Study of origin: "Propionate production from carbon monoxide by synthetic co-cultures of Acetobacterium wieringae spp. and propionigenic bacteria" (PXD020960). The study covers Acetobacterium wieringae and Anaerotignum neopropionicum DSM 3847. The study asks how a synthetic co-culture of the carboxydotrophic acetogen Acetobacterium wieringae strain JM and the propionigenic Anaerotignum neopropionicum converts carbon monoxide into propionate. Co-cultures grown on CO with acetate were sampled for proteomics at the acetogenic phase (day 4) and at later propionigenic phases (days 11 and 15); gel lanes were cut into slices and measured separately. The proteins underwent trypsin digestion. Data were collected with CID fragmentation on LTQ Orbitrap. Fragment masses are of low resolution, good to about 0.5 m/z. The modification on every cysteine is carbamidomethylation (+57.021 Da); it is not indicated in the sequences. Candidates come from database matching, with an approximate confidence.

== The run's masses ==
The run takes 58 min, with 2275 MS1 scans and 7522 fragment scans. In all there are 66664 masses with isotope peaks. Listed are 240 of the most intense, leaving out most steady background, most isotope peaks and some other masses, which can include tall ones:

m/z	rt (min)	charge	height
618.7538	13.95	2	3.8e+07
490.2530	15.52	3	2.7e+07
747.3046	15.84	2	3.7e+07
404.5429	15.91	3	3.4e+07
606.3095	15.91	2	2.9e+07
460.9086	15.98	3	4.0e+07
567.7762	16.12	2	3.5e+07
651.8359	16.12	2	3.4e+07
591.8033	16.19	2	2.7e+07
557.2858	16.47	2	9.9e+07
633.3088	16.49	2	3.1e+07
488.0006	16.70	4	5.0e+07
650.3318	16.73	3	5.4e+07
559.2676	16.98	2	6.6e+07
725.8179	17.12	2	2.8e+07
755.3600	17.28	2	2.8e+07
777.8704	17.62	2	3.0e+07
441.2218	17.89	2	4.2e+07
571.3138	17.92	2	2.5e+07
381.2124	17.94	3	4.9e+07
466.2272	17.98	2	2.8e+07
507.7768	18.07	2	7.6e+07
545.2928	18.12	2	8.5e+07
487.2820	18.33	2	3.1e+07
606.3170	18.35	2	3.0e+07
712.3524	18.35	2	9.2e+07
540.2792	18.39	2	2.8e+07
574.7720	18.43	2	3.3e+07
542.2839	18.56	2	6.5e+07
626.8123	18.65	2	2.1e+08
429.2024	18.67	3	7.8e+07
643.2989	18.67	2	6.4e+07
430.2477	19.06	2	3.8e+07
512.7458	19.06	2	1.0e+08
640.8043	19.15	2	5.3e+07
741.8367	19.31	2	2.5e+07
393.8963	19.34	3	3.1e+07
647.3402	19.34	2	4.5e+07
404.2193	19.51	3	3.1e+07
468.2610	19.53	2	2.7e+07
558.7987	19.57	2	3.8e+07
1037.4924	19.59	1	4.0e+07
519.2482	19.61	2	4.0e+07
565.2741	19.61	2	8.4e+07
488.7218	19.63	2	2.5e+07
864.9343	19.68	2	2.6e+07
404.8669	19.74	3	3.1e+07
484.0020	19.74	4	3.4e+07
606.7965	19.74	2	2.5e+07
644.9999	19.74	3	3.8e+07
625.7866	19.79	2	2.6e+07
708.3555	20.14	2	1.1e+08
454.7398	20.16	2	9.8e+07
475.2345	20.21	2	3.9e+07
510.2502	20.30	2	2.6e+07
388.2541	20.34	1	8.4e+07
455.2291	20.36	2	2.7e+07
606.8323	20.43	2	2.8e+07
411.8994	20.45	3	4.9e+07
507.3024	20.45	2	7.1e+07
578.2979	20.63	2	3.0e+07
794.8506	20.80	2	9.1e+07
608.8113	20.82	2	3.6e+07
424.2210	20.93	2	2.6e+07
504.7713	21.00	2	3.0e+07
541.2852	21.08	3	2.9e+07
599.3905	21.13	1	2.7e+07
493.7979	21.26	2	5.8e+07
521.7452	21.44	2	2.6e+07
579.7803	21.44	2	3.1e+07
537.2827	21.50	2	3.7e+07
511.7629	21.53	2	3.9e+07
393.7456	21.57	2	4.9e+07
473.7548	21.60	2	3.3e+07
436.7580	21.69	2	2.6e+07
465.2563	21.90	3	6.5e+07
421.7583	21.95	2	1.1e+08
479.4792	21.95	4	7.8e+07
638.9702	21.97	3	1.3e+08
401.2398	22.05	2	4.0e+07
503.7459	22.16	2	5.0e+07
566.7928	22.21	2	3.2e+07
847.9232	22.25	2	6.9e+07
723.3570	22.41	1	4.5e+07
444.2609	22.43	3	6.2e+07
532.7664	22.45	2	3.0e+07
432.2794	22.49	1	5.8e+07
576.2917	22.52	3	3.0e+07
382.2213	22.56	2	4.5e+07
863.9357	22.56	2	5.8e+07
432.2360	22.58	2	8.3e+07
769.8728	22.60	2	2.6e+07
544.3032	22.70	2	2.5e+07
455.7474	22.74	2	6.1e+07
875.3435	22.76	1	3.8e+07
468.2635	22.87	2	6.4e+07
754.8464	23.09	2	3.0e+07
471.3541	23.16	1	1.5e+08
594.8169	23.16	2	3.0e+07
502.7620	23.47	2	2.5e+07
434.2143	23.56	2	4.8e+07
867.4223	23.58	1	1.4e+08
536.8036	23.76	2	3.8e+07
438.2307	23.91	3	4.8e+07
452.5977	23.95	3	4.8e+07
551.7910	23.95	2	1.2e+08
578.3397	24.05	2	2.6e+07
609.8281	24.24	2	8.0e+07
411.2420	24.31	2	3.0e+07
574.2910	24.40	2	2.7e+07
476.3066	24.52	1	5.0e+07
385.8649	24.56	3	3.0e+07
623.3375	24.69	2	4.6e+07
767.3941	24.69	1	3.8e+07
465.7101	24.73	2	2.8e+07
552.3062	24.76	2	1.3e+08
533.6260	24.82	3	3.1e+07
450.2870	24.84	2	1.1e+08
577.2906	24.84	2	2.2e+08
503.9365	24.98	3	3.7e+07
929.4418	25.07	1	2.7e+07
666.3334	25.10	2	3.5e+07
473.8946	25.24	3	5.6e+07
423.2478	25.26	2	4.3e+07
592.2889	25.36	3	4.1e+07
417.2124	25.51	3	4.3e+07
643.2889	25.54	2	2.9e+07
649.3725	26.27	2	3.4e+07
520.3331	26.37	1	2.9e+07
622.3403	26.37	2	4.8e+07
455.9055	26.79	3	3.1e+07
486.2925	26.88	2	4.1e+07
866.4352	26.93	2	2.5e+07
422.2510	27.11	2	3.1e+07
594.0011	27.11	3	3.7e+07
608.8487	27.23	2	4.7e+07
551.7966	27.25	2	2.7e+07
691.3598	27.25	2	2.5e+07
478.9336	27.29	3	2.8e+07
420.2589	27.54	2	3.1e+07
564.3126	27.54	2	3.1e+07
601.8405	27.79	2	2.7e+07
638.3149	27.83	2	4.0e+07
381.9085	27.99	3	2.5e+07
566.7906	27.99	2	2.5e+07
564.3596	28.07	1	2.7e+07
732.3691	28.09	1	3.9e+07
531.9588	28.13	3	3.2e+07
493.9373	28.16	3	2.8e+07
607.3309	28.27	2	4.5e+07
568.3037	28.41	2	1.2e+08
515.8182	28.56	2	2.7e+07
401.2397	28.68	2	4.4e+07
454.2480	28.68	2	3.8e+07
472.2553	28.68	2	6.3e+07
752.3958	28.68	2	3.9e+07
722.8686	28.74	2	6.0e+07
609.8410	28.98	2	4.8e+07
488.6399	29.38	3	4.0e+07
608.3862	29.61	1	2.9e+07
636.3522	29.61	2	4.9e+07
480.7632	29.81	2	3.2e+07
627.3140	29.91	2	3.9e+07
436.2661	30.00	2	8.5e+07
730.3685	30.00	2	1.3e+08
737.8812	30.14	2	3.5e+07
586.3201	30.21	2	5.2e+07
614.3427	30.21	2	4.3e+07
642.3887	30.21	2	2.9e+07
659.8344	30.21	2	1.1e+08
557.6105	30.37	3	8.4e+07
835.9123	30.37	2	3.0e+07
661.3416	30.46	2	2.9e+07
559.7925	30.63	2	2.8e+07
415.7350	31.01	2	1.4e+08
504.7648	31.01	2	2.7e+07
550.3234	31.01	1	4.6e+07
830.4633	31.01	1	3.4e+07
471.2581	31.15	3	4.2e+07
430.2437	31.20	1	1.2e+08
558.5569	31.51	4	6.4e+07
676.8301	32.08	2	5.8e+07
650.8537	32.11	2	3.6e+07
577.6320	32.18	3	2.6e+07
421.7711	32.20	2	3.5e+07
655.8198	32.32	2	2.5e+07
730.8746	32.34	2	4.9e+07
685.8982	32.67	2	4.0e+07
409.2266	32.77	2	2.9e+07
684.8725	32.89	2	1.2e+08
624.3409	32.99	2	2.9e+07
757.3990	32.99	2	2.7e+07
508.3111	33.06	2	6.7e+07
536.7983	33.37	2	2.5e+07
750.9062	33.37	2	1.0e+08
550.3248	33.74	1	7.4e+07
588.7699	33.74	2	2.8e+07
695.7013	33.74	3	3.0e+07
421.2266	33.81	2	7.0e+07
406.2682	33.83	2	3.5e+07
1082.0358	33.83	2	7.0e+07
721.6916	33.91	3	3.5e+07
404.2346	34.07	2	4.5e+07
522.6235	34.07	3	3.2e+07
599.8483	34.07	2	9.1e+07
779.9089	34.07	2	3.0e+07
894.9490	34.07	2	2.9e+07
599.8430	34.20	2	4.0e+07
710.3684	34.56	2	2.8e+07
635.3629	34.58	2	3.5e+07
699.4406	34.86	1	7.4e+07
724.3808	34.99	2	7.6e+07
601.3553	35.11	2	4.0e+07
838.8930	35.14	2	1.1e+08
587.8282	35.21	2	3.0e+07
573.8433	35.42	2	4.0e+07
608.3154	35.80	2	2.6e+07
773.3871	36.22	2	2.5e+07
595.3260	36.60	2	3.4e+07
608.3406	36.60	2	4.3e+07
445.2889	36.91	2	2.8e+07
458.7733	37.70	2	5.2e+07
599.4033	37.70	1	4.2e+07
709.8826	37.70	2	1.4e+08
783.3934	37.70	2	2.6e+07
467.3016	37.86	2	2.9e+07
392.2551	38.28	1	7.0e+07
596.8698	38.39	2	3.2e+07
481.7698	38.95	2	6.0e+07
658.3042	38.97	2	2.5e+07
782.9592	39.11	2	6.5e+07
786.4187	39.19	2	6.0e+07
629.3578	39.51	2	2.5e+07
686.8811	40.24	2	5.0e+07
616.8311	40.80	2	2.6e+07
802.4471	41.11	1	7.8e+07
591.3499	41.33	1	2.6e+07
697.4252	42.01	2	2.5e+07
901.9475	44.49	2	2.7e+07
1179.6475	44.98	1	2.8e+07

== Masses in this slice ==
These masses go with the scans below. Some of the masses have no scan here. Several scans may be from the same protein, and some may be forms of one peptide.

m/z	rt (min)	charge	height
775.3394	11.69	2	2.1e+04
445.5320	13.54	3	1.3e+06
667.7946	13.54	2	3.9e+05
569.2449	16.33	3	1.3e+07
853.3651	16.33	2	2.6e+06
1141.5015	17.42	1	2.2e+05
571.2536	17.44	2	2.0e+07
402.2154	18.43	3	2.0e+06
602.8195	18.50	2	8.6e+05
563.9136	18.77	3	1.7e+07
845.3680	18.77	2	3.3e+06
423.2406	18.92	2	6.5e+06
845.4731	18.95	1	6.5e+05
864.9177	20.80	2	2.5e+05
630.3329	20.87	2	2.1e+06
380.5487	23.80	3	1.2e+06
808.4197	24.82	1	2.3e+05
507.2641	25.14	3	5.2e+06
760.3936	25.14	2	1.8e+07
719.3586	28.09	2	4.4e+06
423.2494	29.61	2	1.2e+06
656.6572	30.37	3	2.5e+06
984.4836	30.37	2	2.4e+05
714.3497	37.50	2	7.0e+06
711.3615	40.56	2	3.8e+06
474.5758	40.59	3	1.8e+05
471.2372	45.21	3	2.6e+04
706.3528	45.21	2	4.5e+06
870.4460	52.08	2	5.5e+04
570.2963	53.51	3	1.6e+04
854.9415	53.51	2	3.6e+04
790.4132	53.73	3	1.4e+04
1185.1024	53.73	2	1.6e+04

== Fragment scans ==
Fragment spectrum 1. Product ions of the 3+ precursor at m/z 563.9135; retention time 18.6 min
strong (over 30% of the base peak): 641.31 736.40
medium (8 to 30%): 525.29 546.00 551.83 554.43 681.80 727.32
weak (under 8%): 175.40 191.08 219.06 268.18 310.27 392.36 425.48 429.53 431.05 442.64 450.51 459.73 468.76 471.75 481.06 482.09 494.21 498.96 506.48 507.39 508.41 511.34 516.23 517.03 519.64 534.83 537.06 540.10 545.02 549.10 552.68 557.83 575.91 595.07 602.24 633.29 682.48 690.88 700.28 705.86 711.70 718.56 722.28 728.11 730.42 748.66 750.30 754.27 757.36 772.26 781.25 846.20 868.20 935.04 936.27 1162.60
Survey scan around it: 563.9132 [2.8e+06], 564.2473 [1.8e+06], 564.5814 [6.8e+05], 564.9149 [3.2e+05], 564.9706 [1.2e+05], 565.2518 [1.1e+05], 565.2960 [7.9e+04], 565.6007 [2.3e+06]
Fragment assignments:
y4 540.10
y5 641.31
y6 754.27
y7 868.20
y13²⁺ 736.40
b2 219.06
b5 549.10
b9 936.27
b9²⁺ 468.76
b10²⁺ 525.29
b11²⁺ 575.91
b13²⁺ 690.88
b14²⁺ 772.26
y13-H2O²⁺ 727.32
b13-H2O²⁺ 681.80
a2 191.08
Top candidate: SMSDKADSNLTDDYK
Probability correct: 99%
From: adenosylhomocysteine nucleosidase (FXB42_12430, A0A5D0WLG1, Acetobacterium wieringae)

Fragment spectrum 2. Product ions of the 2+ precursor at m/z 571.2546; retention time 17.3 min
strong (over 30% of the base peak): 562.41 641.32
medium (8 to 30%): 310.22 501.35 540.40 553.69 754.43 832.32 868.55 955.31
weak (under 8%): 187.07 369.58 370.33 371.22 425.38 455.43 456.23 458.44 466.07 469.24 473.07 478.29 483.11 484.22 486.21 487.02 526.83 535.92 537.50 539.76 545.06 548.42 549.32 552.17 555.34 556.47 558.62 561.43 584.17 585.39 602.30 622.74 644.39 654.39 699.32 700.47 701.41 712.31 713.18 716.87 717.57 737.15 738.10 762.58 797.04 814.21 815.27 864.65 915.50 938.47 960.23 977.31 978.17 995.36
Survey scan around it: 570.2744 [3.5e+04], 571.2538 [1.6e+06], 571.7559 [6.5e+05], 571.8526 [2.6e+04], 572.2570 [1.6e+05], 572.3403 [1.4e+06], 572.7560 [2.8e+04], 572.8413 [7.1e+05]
Against scan 1, the neutral mass is about 548.22 Da lighter. Shared peaks include that scan's y4, y5, y6 and y7.
Fragment assignments:
y2 310.22
y3 425.38
y4 540.40
y5 641.32
y6 754.43
y7 868.55
y8 955.31
b2 187.07
b5 501.35
b6 602.30
b8 832.32
b9 995.36
b4-H2O 370.33
b5-NH3 484.22
b7-H2O 699.32
precursor-H2O²⁺ 562.41
Top candidate: ADSNLTDDYK
Probability correct: 99%
From: adenosylhomocysteine nucleosidase (FXB42_12430, A0A5D0WLG1, Acetobacterium wieringae)

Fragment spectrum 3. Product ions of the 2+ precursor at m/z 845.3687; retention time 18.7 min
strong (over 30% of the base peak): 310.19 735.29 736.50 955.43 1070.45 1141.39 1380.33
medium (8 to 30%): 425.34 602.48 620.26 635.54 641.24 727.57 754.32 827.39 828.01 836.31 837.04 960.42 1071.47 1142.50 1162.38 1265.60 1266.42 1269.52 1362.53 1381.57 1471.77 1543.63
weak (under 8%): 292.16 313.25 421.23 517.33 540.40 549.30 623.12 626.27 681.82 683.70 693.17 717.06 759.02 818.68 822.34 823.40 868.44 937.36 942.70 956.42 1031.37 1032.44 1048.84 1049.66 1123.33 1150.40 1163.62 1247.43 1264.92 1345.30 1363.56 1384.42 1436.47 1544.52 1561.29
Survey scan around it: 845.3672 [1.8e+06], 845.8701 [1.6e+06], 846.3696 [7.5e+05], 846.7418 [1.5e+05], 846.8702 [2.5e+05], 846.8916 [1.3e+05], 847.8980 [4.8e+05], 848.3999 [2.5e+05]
The same neutral mass as scan 1, at another charge and at about the same time. Recurring here: scan 1's b5, y4, y5, y6, y7 and y13²⁺.
Fragment assignments:
y2 310.19
y3 425.34
y4 540.40
y5 641.24
y6 754.32
y7 868.44
y8 955.43
y9 1070.45
y10 1141.39
y11 1269.52
y11²⁺ 635.54
y13 1471.77
y13²⁺ 736.50
b4 421.23
b5 549.30
b6 620.26
b7 735.29
b8 822.34
b11 1150.40
b12 1265.60
b14 1543.63
y2-H2O 292.16
y8-H2O 937.36
y11-H2O²⁺ 626.27
b10-H2O 1031.37
b12-H2O 1247.43
b13-H2O 1362.53
precursor-H2O²⁺ 836.31
b8 iso1 823.40
y8 iso1 956.42
y9 iso1 1071.47
y10 iso1 1142.50
b12 iso1 1266.42
b14 iso1 1544.52
Top candidate: SMSDKADSNLTDDYK
Probability correct: 99%
From: adenosylhomocysteine nucleosidase (FXB42_12430, A0A5D0WLG1, Acetobacterium wieringae)

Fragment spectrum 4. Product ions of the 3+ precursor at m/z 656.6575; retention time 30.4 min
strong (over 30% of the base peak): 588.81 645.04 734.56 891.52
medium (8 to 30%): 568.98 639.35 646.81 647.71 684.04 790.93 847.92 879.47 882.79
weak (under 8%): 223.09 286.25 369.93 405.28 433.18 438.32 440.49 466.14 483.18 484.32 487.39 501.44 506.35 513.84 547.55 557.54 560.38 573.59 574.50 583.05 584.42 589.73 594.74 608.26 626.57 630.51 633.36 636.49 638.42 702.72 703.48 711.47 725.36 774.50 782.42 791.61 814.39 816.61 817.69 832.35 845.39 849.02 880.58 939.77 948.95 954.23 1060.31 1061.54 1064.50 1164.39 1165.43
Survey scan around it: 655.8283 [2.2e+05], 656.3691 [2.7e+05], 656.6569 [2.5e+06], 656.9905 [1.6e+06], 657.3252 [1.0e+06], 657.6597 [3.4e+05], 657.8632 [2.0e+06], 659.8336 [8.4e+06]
Fragment assignments:
y7 774.50
y8 845.39
y9²⁺ 487.39
y10²⁺ 568.98
y11²⁺ 626.57
y12²⁺ 684.04
y13²⁺ 734.56
y14²⁺ 790.93
y15²⁺ 847.92
y16²⁺ 891.52
y17²⁺ 948.95
b8 832.35
b13²⁺ 711.47
b5-H2O 483.18
b8-H2O 814.39
b11-H2O²⁺ or y16-H2O³⁺ 588.81
y16-H2O²⁺ or y16-NH3²⁺ 882.79
Top candidate: ADSNLTDDYKANLEASIK
Probability correct: 99%
From: adenosylhomocysteine nucleosidase (FXB42_12430, A0A5D0WLG1, Acetobacterium wieringae)

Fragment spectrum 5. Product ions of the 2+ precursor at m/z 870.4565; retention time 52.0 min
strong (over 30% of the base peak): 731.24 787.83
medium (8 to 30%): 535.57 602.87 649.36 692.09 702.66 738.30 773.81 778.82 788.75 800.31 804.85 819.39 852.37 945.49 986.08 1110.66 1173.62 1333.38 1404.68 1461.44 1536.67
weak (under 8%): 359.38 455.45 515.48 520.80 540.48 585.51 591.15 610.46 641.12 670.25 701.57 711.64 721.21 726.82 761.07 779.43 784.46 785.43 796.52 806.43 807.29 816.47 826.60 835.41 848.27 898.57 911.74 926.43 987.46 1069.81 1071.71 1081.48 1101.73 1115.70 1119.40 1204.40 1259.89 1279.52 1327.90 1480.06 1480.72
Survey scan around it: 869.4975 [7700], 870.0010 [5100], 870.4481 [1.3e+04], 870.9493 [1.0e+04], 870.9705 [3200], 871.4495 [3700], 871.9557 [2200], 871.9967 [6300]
Fragment assignments:
y6 649.36
y8 819.39
y11 1119.40
b6 692.09
b11 1204.40
b12 1333.38
b13 1404.68
b14 1461.44
y7-NH3 731.24
Top candidate: YQSLEATQAVLEAGIF
Probability correct: 85%
From: Pyridoxal phosphate homeostasis protein (ACWI_19000, A0A1F2PH93, Acetobacterium wieringae)

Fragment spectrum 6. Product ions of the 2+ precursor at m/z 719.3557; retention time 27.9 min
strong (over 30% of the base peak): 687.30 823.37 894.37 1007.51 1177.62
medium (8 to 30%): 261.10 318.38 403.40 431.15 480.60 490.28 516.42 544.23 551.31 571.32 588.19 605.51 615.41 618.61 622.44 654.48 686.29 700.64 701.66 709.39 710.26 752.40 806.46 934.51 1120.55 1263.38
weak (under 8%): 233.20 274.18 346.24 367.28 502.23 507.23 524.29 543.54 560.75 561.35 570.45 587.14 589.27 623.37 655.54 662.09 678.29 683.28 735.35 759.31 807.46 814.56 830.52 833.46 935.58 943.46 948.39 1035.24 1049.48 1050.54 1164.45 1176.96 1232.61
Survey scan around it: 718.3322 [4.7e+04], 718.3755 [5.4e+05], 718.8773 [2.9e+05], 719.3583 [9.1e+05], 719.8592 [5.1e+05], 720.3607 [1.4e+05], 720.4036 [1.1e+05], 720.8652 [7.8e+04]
Fragment assignments:
y2 274.18
y4 490.28
y5 605.51
y6 752.40
y7 823.37
y8 894.37
y9 1007.51
y10 1120.55
y10²⁺ 560.75
y11 1177.62
b2 261.10
b3 318.38
b4 431.15
b5 544.23
b6 615.41
b7 686.29
b8 833.46
b9 948.39
b11 1164.45
b12 1263.38
y5-NH3 588.19
y6-NH3 735.35
y7-NH3 806.46
a2 233.20
a5 516.42
precursor-H2O²⁺ 710.26
y7-NH3 iso1 807.46
Top candidate: M[Oxidation]IGIIAAM[Oxidation]DSEVR
Probability correct: 99%
From: adenosylhomocysteine nucleosidase (FXB42_12430, A0A5D0WLG1, Acetobacterium wieringae)

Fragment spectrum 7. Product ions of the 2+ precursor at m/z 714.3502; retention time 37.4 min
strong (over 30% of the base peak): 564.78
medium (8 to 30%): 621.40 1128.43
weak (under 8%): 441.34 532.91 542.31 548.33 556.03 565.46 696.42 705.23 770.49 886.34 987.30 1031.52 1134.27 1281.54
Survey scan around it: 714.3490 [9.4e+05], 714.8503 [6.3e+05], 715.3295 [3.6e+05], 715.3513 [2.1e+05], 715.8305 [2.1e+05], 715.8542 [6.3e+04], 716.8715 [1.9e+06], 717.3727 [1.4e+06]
Fragment assignments:
y4 542.31
y9 1128.43
y9²⁺ 564.78
y10²⁺ 621.40
b8 886.34
b10 1134.27
b11 1281.54
precursor-H2O²⁺ 705.23
Top candidate: GEIPNM[Oxidation]DITFFK
Probability correct: 99%
From: adenosylhomocysteine nucleosidase (FXB42_12430, A0A5D0WLG1, Acetobacterium wieringae)

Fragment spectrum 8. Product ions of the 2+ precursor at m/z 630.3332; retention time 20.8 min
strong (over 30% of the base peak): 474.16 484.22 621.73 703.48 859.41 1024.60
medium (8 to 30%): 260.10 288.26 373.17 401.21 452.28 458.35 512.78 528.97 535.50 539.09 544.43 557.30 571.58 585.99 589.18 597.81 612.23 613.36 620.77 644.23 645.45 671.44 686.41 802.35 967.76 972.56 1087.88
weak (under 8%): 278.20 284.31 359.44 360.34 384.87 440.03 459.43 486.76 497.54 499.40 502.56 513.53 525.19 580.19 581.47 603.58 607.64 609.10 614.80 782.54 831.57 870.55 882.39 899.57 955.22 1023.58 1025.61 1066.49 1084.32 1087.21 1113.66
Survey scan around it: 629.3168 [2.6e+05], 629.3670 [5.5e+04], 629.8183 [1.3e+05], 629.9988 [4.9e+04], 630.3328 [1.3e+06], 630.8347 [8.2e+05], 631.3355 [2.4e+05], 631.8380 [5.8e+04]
Fragment assignments:
y5 589.18
y6 703.48
y7 802.35
y8 859.41
y9 972.56
y9²⁺ 486.76
y10²⁺ 544.43
b3 288.26
b4 401.21
b5 458.35
b6 557.30
b7 671.44
b11 1113.66
y4-H2O 484.22
y6-NH3 686.41
y10-H2O²⁺ 535.50
a4 373.17
a3 or y2 260.10
precursor-H2O²⁺ 621.73
b5 iso1 459.43
Top candidate: TADLGVNSNQLK
Probability correct: 99%
From: adenosylhomocysteine nucleosidase (FXB42_12430, A0A5D0WLG1, Acetobacterium wieringae)

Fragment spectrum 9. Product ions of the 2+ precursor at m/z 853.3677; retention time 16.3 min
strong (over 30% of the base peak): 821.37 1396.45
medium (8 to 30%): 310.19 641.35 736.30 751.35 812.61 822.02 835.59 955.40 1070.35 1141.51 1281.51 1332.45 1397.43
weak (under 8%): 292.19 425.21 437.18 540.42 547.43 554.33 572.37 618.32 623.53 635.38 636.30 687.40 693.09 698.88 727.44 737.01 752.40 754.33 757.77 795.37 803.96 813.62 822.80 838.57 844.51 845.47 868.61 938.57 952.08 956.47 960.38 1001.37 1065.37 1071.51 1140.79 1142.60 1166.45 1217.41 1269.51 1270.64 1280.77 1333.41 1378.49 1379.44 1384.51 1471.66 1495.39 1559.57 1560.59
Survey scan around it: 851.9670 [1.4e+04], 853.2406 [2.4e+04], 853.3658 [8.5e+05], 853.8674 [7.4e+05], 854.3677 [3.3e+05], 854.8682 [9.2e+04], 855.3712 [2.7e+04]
Relative to scan 3, this peptide measures about 16.00 Da heavier. Recurring here: that scan's y5, y6, y8, y9, y10, y11, y11²⁺ and y13. Shifted by that mass: that scan's b7 to 751.35, b11 to 1166.45, b12 to 1281.51, b14 to 1559.57.
Fragment assignments:
y2 310.19
y3 425.21
y4 540.42
y5 641.35
y6 754.33
y8 955.40
y9 1070.35
y10 1141.51
y11 1269.51
y11²⁺ 635.38
y12 1384.51
y13 1471.66
b7 751.35
b10 1065.37
b11 1166.45
b12 1281.51
b13 1396.45
b14 1559.57
y2-H2O 292.19
y13-H2O²⁺ 727.44
b8-NH3 821.37
b13-H2O 1378.49
y6-H2O or y13²⁺ 736.30
precursor-H2O²⁺ 844.51
b7 iso1 752.40
y8 iso1 956.47
y9 iso1 1071.51
y10 iso1 1142.60
y11 iso1 1270.64
b13 iso1 1397.43
b14 iso1 1560.59
Top candidate: SM[Oxidation]SDKADSNLTDDYK
Probability correct: 99%
From: adenosylhomocysteine nucleosidase (FXB42_12430, A0A5D0WLG1, Acetobacterium wieringae)

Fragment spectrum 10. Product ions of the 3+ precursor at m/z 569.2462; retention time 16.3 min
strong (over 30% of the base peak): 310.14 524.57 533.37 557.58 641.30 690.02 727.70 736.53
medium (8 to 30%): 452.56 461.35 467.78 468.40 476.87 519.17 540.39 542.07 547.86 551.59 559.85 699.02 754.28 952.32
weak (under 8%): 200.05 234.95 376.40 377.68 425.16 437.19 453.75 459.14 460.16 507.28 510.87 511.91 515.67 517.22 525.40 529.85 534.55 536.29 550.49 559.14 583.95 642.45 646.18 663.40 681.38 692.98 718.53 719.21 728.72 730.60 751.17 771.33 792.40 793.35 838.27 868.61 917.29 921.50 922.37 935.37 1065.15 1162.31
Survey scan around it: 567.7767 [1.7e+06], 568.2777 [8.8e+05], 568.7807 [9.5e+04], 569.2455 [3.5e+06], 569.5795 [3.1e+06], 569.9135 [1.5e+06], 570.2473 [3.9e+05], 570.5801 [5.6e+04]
The same neutral mass as scan 9, in a different charge state and at about the same time. Recurring here: that scan's b7, y2, y3 and y6.
Fragment assignments:
y2 310.14
y3 425.16
y6 754.28
y6²⁺ 377.68
y12²⁺ 692.98
y13²⁺ 736.53
b2 234.95
b4 437.19
b7 751.17
b8 838.27
b9 952.32
b9²⁺ 476.87
b10²⁺ 533.37
b11²⁺ 583.95
b13²⁺ 699.02
b9-H2O²⁺ 467.78
b13-H2O²⁺ 690.02
y14³⁺ or y4 540.39
y5 or b12²⁺ 641.30
Top candidate: SM[Oxidation]SDKADSNLTDDYK
Probability correct: 99%
From: adenosylhomocysteine nucleosidase (FXB42_12430, A0A5D0WLG1, Acetobacterium wieringae)

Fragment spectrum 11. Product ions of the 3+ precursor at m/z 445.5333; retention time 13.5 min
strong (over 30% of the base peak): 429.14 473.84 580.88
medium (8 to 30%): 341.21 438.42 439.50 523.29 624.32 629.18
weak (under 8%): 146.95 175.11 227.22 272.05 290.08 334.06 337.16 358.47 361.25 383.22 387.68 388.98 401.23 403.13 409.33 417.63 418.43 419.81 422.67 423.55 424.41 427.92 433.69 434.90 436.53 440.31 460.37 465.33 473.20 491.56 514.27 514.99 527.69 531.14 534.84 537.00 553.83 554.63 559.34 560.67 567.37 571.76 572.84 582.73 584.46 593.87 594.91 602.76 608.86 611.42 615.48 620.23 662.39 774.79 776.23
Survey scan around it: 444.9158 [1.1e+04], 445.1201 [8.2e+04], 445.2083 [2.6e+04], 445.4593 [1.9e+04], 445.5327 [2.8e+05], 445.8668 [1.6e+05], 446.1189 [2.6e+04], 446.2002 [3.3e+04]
Fragment assignments:
y2 290.08
y5 559.34
y8²⁺ 438.42
y12²⁺ 624.32
b5 460.37
b8 776.23
b11²⁺ 523.29
b12²⁺ 580.88
y6-NH3 629.18
y8-H2O²⁺ 429.14
Top candidate: SDAVSTQSDGPDR
Probability correct: 95%
From: Stage 0 sporulation protein A homolog (FXB42_04015, A0A5D0WU60, Acetobacterium wieringae)

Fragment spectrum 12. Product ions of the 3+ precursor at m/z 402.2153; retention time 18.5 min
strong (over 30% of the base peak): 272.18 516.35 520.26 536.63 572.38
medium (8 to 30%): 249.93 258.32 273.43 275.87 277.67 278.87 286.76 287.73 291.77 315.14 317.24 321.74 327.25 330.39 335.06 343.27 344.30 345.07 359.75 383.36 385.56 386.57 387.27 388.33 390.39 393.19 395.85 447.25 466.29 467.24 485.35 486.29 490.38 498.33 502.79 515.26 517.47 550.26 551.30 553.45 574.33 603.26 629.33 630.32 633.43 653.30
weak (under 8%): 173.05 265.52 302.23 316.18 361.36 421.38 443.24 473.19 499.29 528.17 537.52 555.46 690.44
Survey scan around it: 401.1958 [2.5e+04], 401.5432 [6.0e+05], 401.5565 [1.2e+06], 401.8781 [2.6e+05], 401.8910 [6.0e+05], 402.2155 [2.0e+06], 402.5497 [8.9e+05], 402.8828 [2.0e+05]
Fragment assignments:
y2 272.18
y4 515.26
y5 572.38
y5²⁺ 286.76
y6²⁺ 343.27
b4 520.26
b5 633.43
b5²⁺ 317.24
b6 690.44
a3 or y7²⁺ 393.19
Top candidate: KYEVLGDQPR
Probability correct: 99%
From: Pyridoxal phosphate homeostasis protein (ACWI_19000, A0A1F2PH93, Acetobacterium wieringae)

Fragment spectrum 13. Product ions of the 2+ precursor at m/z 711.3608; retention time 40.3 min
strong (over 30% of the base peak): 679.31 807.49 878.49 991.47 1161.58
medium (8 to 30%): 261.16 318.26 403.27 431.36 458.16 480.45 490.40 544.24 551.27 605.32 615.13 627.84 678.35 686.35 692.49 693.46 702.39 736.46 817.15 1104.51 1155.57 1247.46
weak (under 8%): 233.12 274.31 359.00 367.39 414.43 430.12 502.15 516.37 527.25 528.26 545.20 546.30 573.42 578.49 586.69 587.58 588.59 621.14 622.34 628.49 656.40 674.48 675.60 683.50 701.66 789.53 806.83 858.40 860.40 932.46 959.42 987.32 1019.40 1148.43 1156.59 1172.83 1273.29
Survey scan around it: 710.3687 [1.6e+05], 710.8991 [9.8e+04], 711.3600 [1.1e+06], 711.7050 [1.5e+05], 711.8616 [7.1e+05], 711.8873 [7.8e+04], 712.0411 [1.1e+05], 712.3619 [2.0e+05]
Against scan 6, this peptide measures about 15.99 Da lighter. Shared peaks include that scan's b3, b4, b5, b6, b7, y2, y4 and y5. Shifted by that mass: scan 6's b9 to 932.46, b11 to 1148.43, b12 to 1247.46, y6 to 736.46, y7 to 807.49.
Fragment assignments:
y2 274.31
y3 403.27
y4 490.40
y5 605.32
y6 736.46
y7 807.49
y8 878.49
y9 991.47
y10 1104.51
y11 1161.58
b2 261.16
b3 318.26
b4 431.36
b5 544.24
b6 615.13
b7 686.35
b9 932.46
b10 1019.40
b11 1148.43
b12 1247.46
y8-H2O 860.40
a2 233.12
a5 516.37
precursor-H2O²⁺ 702.39
b5 iso1 545.20
Top candidate: M[Oxidation]IGIIAAMDSEVR
Probability correct: 99%
From: adenosylhomocysteine nucleosidase (FXB42_12430, A0A5D0WLG1, Acetobacterium wieringae)

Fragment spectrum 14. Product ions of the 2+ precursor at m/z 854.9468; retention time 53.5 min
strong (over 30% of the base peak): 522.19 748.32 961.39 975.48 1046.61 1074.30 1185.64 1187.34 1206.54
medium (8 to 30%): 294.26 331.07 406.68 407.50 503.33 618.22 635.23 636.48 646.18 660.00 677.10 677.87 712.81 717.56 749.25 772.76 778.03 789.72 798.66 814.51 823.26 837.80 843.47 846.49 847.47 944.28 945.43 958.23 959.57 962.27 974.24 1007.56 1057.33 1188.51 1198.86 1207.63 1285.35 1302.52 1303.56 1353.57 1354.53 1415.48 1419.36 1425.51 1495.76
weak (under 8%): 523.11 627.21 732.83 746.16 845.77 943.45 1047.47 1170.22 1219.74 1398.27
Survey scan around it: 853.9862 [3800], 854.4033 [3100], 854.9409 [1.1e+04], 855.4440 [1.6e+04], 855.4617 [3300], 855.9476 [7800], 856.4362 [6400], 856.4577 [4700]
Fragment assignments:
y2 294.26
y4 522.19
y5 635.23
y6 748.32
y8 975.48
y9 1046.61
y10 1206.54
y11 1353.57
y12²⁺ 712.81
y13 1495.76
b5 503.33
b9 961.39
b10 1074.30
b11 1187.34
b12 1302.52
b13 1415.48
y5-NH3 618.22
b6-NH3 646.18
b9-H2O 943.45
b9-NH3 944.28
b10-NH3 1057.33
b11-NH3 1170.22
b12-NH3 1285.35
precursor-H2O²⁺ 845.77
y4 iso1 523.11
y6 iso1 749.25
b9 iso1 962.27
y9 iso1 1047.47
b11 iso1 1188.51
y10 iso1 1207.63
y11 iso1 1354.53
Top candidate: VNAAM[Oxidation]CAQVLIDIFK
Probability correct: 99%
From: adenosylhomocysteine nucleosidase (FXB42_12430, A0A5D0WLG1, Acetobacterium wieringae)

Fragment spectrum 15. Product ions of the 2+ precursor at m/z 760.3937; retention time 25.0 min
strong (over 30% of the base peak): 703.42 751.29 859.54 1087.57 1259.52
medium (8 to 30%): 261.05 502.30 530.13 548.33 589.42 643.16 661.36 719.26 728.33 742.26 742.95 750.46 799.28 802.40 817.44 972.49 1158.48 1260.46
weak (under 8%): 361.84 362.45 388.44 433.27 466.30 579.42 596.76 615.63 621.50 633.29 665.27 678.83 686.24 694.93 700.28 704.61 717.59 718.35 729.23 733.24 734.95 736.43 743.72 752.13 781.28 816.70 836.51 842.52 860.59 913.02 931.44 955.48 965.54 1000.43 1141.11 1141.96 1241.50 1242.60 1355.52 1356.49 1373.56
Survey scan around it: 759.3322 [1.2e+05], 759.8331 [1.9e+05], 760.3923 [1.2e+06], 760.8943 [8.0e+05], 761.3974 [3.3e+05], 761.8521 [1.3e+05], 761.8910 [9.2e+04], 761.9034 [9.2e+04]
Against scan 8, this peptide measures about 260.12 Da heavier. The peaks in common include scan 8's y5, y6, y7, y8 and y9. Shifted by that mass: that scan's b3 to 548.33 (b5 here), b4 to 661.36 (b6 here), b5 to 718.35 (b7 here), b6 to 817.44 (b8 here), b7 to 931.44 (b9 here).
Fragment assignments:
y3 388.44
y4 502.30
y5 589.42
y6 703.42
y7 802.40
y8 859.54
y9 972.49
y10 1087.57
y11 1158.48
y12 1259.52
b2 261.05
b4 433.27
b5 548.33
b6 661.36
b7 718.35
b8 817.44
b9 931.44
b13 1373.56
y8-NH3 842.52
y9-NH3 955.48
y12-H2O 1241.50
b5-H2O 530.13
b6-H2O 643.16
b7-H2O 700.28
b8-H2O 799.28
b10-H2O 1000.43
b13-H2O 1355.52
a6 633.29
precursor-H2O²⁺ 751.29
y6 iso1 704.61
y8 iso1 860.59
Top candidate: IM[Oxidation]TADLGVNSNQLK
Probability correct: 99%
From: adenosylhomocysteine nucleosidase (FXB42_12430, A0A5D0WLG1, Acetobacterium wieringae)

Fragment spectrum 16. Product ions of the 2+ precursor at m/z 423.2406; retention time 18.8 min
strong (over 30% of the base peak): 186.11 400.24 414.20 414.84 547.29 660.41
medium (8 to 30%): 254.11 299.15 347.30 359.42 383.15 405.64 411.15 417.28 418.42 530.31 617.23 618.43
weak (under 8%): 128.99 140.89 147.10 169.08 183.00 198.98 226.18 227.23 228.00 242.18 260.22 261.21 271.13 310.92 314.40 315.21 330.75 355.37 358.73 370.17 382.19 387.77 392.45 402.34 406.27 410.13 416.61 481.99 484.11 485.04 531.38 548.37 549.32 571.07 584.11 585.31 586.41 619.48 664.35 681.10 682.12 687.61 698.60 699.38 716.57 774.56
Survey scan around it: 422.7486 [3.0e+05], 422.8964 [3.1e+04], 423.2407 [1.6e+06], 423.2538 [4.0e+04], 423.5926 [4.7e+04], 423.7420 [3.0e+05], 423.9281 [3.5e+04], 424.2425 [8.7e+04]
Fragment assignments:
y1 147.10
y2 260.22
y3 347.30
y5 547.29
y6 660.41
y6²⁺ 330.75
y7²⁺ 387.77
b2 186.11
b3 299.15
y2-H2O 242.18
y5-NH3 530.31
b2-NH3 169.08
b4-H2O 410.13
b4-NH3 411.15
a3 271.13
a4 or y4-H2O 400.24
precursor-H2O²⁺ 414.20
y5-NH3 iso1 531.38
y5 iso1 548.37
Top candidate: ANLEASIK
Probability correct: 99%
From: adenosylhomocysteine nucleosidase (FXB42_12430, A0A5D0WLG1, Acetobacterium wieringae)

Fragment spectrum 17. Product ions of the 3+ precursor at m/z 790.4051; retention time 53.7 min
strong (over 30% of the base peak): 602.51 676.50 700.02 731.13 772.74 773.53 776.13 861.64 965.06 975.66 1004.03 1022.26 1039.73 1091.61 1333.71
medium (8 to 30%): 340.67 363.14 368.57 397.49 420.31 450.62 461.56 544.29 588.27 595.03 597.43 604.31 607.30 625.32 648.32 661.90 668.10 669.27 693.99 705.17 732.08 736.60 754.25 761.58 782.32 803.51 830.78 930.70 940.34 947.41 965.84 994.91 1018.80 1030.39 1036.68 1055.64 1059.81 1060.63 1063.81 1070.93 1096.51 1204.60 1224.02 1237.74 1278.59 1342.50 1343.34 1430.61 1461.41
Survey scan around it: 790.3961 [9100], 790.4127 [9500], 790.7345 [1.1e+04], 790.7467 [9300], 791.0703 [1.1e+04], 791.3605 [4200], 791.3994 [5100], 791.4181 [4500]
Compared with scan 5, the neutral mass is about 629.30 Da heavier. Recurring here: that scan's b11 and b12. Moved by the same mass: scan 5's y6 to 1278.59 (y12 here).
Fragment assignments:
y3 363.14
y4 420.31
y6 648.32
y10 1036.68
y12 1278.59
y20²⁺ 1039.73
b10 1091.61
b11 1204.60
b12 1333.71
b14²⁺ 731.13
b16²⁺ 861.64
b18²⁺ 975.66
b19²⁺ 1004.03
y9-H2O 947.41
b5-NH3 604.31
b13-H2O²⁺ 693.99
b20-H2O²⁺ 1059.81
Top candidate: YQSLEATQAVLEAGIFDLGESK
Probability correct: 90%
From: Pyridoxal phosphate homeostasis protein (ACWI_19000, A0A1F2PH93, Acetobacterium wieringae)

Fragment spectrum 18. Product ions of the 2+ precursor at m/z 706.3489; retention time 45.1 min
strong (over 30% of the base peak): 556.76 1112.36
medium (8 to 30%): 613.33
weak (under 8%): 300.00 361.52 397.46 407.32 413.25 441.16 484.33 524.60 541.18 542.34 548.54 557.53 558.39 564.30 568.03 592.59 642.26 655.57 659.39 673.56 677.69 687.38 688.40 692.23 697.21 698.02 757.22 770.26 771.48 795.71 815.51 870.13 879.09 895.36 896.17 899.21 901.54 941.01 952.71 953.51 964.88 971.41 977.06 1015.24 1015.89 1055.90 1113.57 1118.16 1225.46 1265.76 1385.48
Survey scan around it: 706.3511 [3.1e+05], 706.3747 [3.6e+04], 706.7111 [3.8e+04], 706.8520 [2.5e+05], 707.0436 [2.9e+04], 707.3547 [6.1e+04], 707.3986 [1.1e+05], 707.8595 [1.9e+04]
Compared with scan 7, the neutral mass is about 16.00 Da lighter. Recurring here: that scan's y4. Moved by the same mass, divided by the ion's charge: that scan's b11 to 1265.76, y9 to 1112.36, y9²⁺ to 556.76, y10²⁺ to 613.33.
Fragment assignments:
y3 441.16
y4 542.34
y5 655.57
y6 770.26
y7 901.54
y8 1015.24
y9 1112.36
y9²⁺ 556.76
y10 1225.46
y10²⁺ 613.33
b3 300.00
b6 642.26
b11 1265.76
precursor-H2O²⁺ 697.21
Top candidate: GEIPNMDITFFK
Probability correct: 99%
From: adenosylhomocysteine nucleosidase (FXB42_12430, A0A5D0WLG1, Acetobacterium wieringae)

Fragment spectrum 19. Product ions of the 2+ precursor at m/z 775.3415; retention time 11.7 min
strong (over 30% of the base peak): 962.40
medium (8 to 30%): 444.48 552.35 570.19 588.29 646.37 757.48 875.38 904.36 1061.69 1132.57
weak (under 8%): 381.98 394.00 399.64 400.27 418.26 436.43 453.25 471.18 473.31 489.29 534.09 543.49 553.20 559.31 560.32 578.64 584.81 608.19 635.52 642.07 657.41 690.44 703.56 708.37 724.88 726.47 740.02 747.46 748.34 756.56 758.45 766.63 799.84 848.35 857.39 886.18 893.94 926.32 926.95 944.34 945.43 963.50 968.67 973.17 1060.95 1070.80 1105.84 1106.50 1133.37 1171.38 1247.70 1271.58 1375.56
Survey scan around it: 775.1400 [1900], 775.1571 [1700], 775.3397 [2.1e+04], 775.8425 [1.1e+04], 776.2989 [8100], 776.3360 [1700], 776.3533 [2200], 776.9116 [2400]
Fragment assignments:
y4 444.48
y5 559.31
y6 646.37
y8 875.38
y9 962.40
y10 1061.69
y11 1132.57
y12 1247.70
b5 418.26
b6 489.29
b7 588.29
b10 904.36
b12 1106.50
b15 1375.56
y7-NH3 757.48
y8-H2O 857.39
b5-H2O 400.27
b6-H2O 471.18
b7-H2O 570.19
b8-H2O 657.41
a7 560.32
Top candidate: AGSSDAVSTQSDGPDR
Probability correct: 99%
From: Stage 0 sporulation protein A homolog (FXB42_04015, A0A5D0WU60, Acetobacterium wieringae)

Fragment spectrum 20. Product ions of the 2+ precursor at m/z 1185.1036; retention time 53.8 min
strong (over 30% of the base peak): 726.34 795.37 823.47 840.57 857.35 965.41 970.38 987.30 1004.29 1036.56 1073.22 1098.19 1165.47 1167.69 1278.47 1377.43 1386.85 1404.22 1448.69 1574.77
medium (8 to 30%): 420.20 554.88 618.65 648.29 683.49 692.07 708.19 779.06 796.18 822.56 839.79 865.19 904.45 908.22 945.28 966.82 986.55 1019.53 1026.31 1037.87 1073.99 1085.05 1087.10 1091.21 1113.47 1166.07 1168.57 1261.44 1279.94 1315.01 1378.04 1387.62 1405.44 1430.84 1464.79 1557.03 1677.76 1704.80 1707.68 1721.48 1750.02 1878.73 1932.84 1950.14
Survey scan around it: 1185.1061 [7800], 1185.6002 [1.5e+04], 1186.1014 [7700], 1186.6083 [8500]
The same neutral mass as scan 17, in a different charge state and at about the same time. Shared peaks include that scan's b10, y4, y6, y10 and y12.
Fragment assignments:
y4 420.20
y6 648.29
y7 795.37
y8 908.22
y9 965.41
y10 1036.56
y11 1165.47
y12 1278.47
y13 1377.43
y14 1448.69
y16 1677.76
b6 692.07
b10 1091.21
b15 1574.77
b18 1950.14
y10-NH3 1019.53
b8-NH3 904.45
b16-NH3 1704.80
b18-NH3 1932.84
y7 iso1 796.18
Top candidate: YQSLEATQAVLEAGIFDLGESK
Probability correct: 99%
From: Pyridoxal phosphate homeostasis protein (ACWI_19000, A0A1F2PH93, Acetobacterium wieringae)

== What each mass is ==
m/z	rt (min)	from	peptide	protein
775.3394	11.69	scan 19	AGSSDAVSTQSDGPDR	Stage 0 sporulation protein A homolog (A0A5D0WU60)
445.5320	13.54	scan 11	SDAVSTQSDGPDR	Stage 0 sporulation protein A homolog (A0A5D0WU60)
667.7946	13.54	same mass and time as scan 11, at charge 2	SDAVSTQSDGPDR	Stage 0 sporulation protein A homolog (A0A5D0WU60)
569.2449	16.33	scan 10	SM[Oxidation]SDKADSNLTDDYK	adenosylhomocysteine nucleosidase (A0A5D0WLG1)
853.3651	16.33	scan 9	SM[Oxidation]SDKADSNLTDDYK	adenosylhomocysteine nucleosidase (A0A5D0WLG1)
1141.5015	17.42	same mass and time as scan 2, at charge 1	ADSNLTDDYK	adenosylhomocysteine nucleosidase (A0A5D0WLG1)
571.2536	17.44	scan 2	ADSNLTDDYK	adenosylhomocysteine nucleosidase (A0A5D0WLG1)
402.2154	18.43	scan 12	KYEVLGDQPR	Pyridoxal phosphate homeostasis protein (A0A1F2PH93)
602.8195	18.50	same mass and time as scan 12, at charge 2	KYEVLGDQPR	Pyridoxal phosphate homeostasis protein (A0A1F2PH93)
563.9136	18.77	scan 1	SMSDKADSNLTDDYK	adenosylhomocysteine nucleosidase (A0A5D0WLG1)
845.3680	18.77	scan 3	SMSDKADSNLTDDYK	adenosylhomocysteine nucleosidase (A0A5D0WLG1)
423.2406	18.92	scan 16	ANLEASIK	adenosylhomocysteine nucleosidase (A0A5D0WLG1)
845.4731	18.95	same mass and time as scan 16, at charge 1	ANLEASIK	adenosylhomocysteine nucleosidase (A0A5D0WLG1)
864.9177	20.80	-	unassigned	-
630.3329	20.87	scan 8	TADLGVNSNQLK	adenosylhomocysteine nucleosidase (A0A5D0WLG1)
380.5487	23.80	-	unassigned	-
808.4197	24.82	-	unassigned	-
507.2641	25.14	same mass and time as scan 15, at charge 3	IM[Oxidation]TADLGVNSNQLK	adenosylhomocysteine nucleosidase (A0A5D0WLG1)
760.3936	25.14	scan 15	IM[Oxidation]TADLGVNSNQLK	adenosylhomocysteine nucleosidase (A0A5D0WLG1)
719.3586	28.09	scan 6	M[Oxidation]IGIIAAM[Oxidation]DSEVR	adenosylhomocysteine nucleosidase (A0A5D0WLG1)
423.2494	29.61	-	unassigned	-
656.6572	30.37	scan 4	ADSNLTDDYKANLEASIK	adenosylhomocysteine nucleosidase (A0A5D0WLG1)
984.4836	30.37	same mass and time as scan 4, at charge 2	ADSNLTDDYKANLEASIK	adenosylhomocysteine nucleosidase (A0A5D0WLG1)
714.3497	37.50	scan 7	GEIPNM[Oxidation]DITFFK	adenosylhomocysteine nucleosidase (A0A5D0WLG1)
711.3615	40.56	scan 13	M[Oxidation]IGIIAAMDSEVR	adenosylhomocysteine nucleosidase (A0A5D0WLG1)
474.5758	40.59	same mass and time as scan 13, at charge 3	M[Oxidation]IGIIAAMDSEVR	adenosylhomocysteine nucleosidase (A0A5D0WLG1)
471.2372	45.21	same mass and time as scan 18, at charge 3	GEIPNMDITFFK	adenosylhomocysteine nucleosidase (A0A5D0WLG1)
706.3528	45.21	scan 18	GEIPNMDITFFK	adenosylhomocysteine nucleosidase (A0A5D0WLG1)
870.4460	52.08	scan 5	YQSLEATQAVLEAGIF	Pyridoxal phosphate homeostasis protein (A0A1F2PH93)
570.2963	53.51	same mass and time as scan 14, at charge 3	VNAAM[Oxidation]CAQVLIDIFK	adenosylhomocysteine nucleosidase (A0A5D0WLG1)
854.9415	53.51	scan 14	VNAAM[Oxidation]CAQVLIDIFK	adenosylhomocysteine nucleosidase (A0A5D0WLG1)
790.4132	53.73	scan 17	YQSLEATQAVLEAGIFDLGESK	Pyridoxal phosphate homeostasis protein (A0A1F2PH93)
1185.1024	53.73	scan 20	YQSLEATQAVLEAGIFDLGESK	Pyridoxal phosphate homeostasis protein (A0A1F2PH93)

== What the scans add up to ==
- Scans 1, 2, 3, 4, 6, 7, 8, 9, 10, 13, 14, 15, 16 and 18: 9 peptides of adenosylhomocysteine nucleosidase (FXB42_12430, A0A5D0WLG1, Acetobacterium wieringae). These scans cover residues 1-13, 52-66, 109-120, 145-158 and 193-215 of its 231 residues.
- Scans 5, 12, 17 and 20: 3 peptides of Pyridoxal phosphate homeostasis protein (ACWI_19000, A0A1F2PH93, Acetobacterium wieringae). These scans cover residues 25-46 and 53-62 of its 215 residues.
- Scans 11 and 19: 2 peptides of Stage 0 sporulation protein A homolog (FXB42_04015, A0A5D0WU60, Acetobacterium wieringae). These scans cover residues 127-142 of its 240 residues.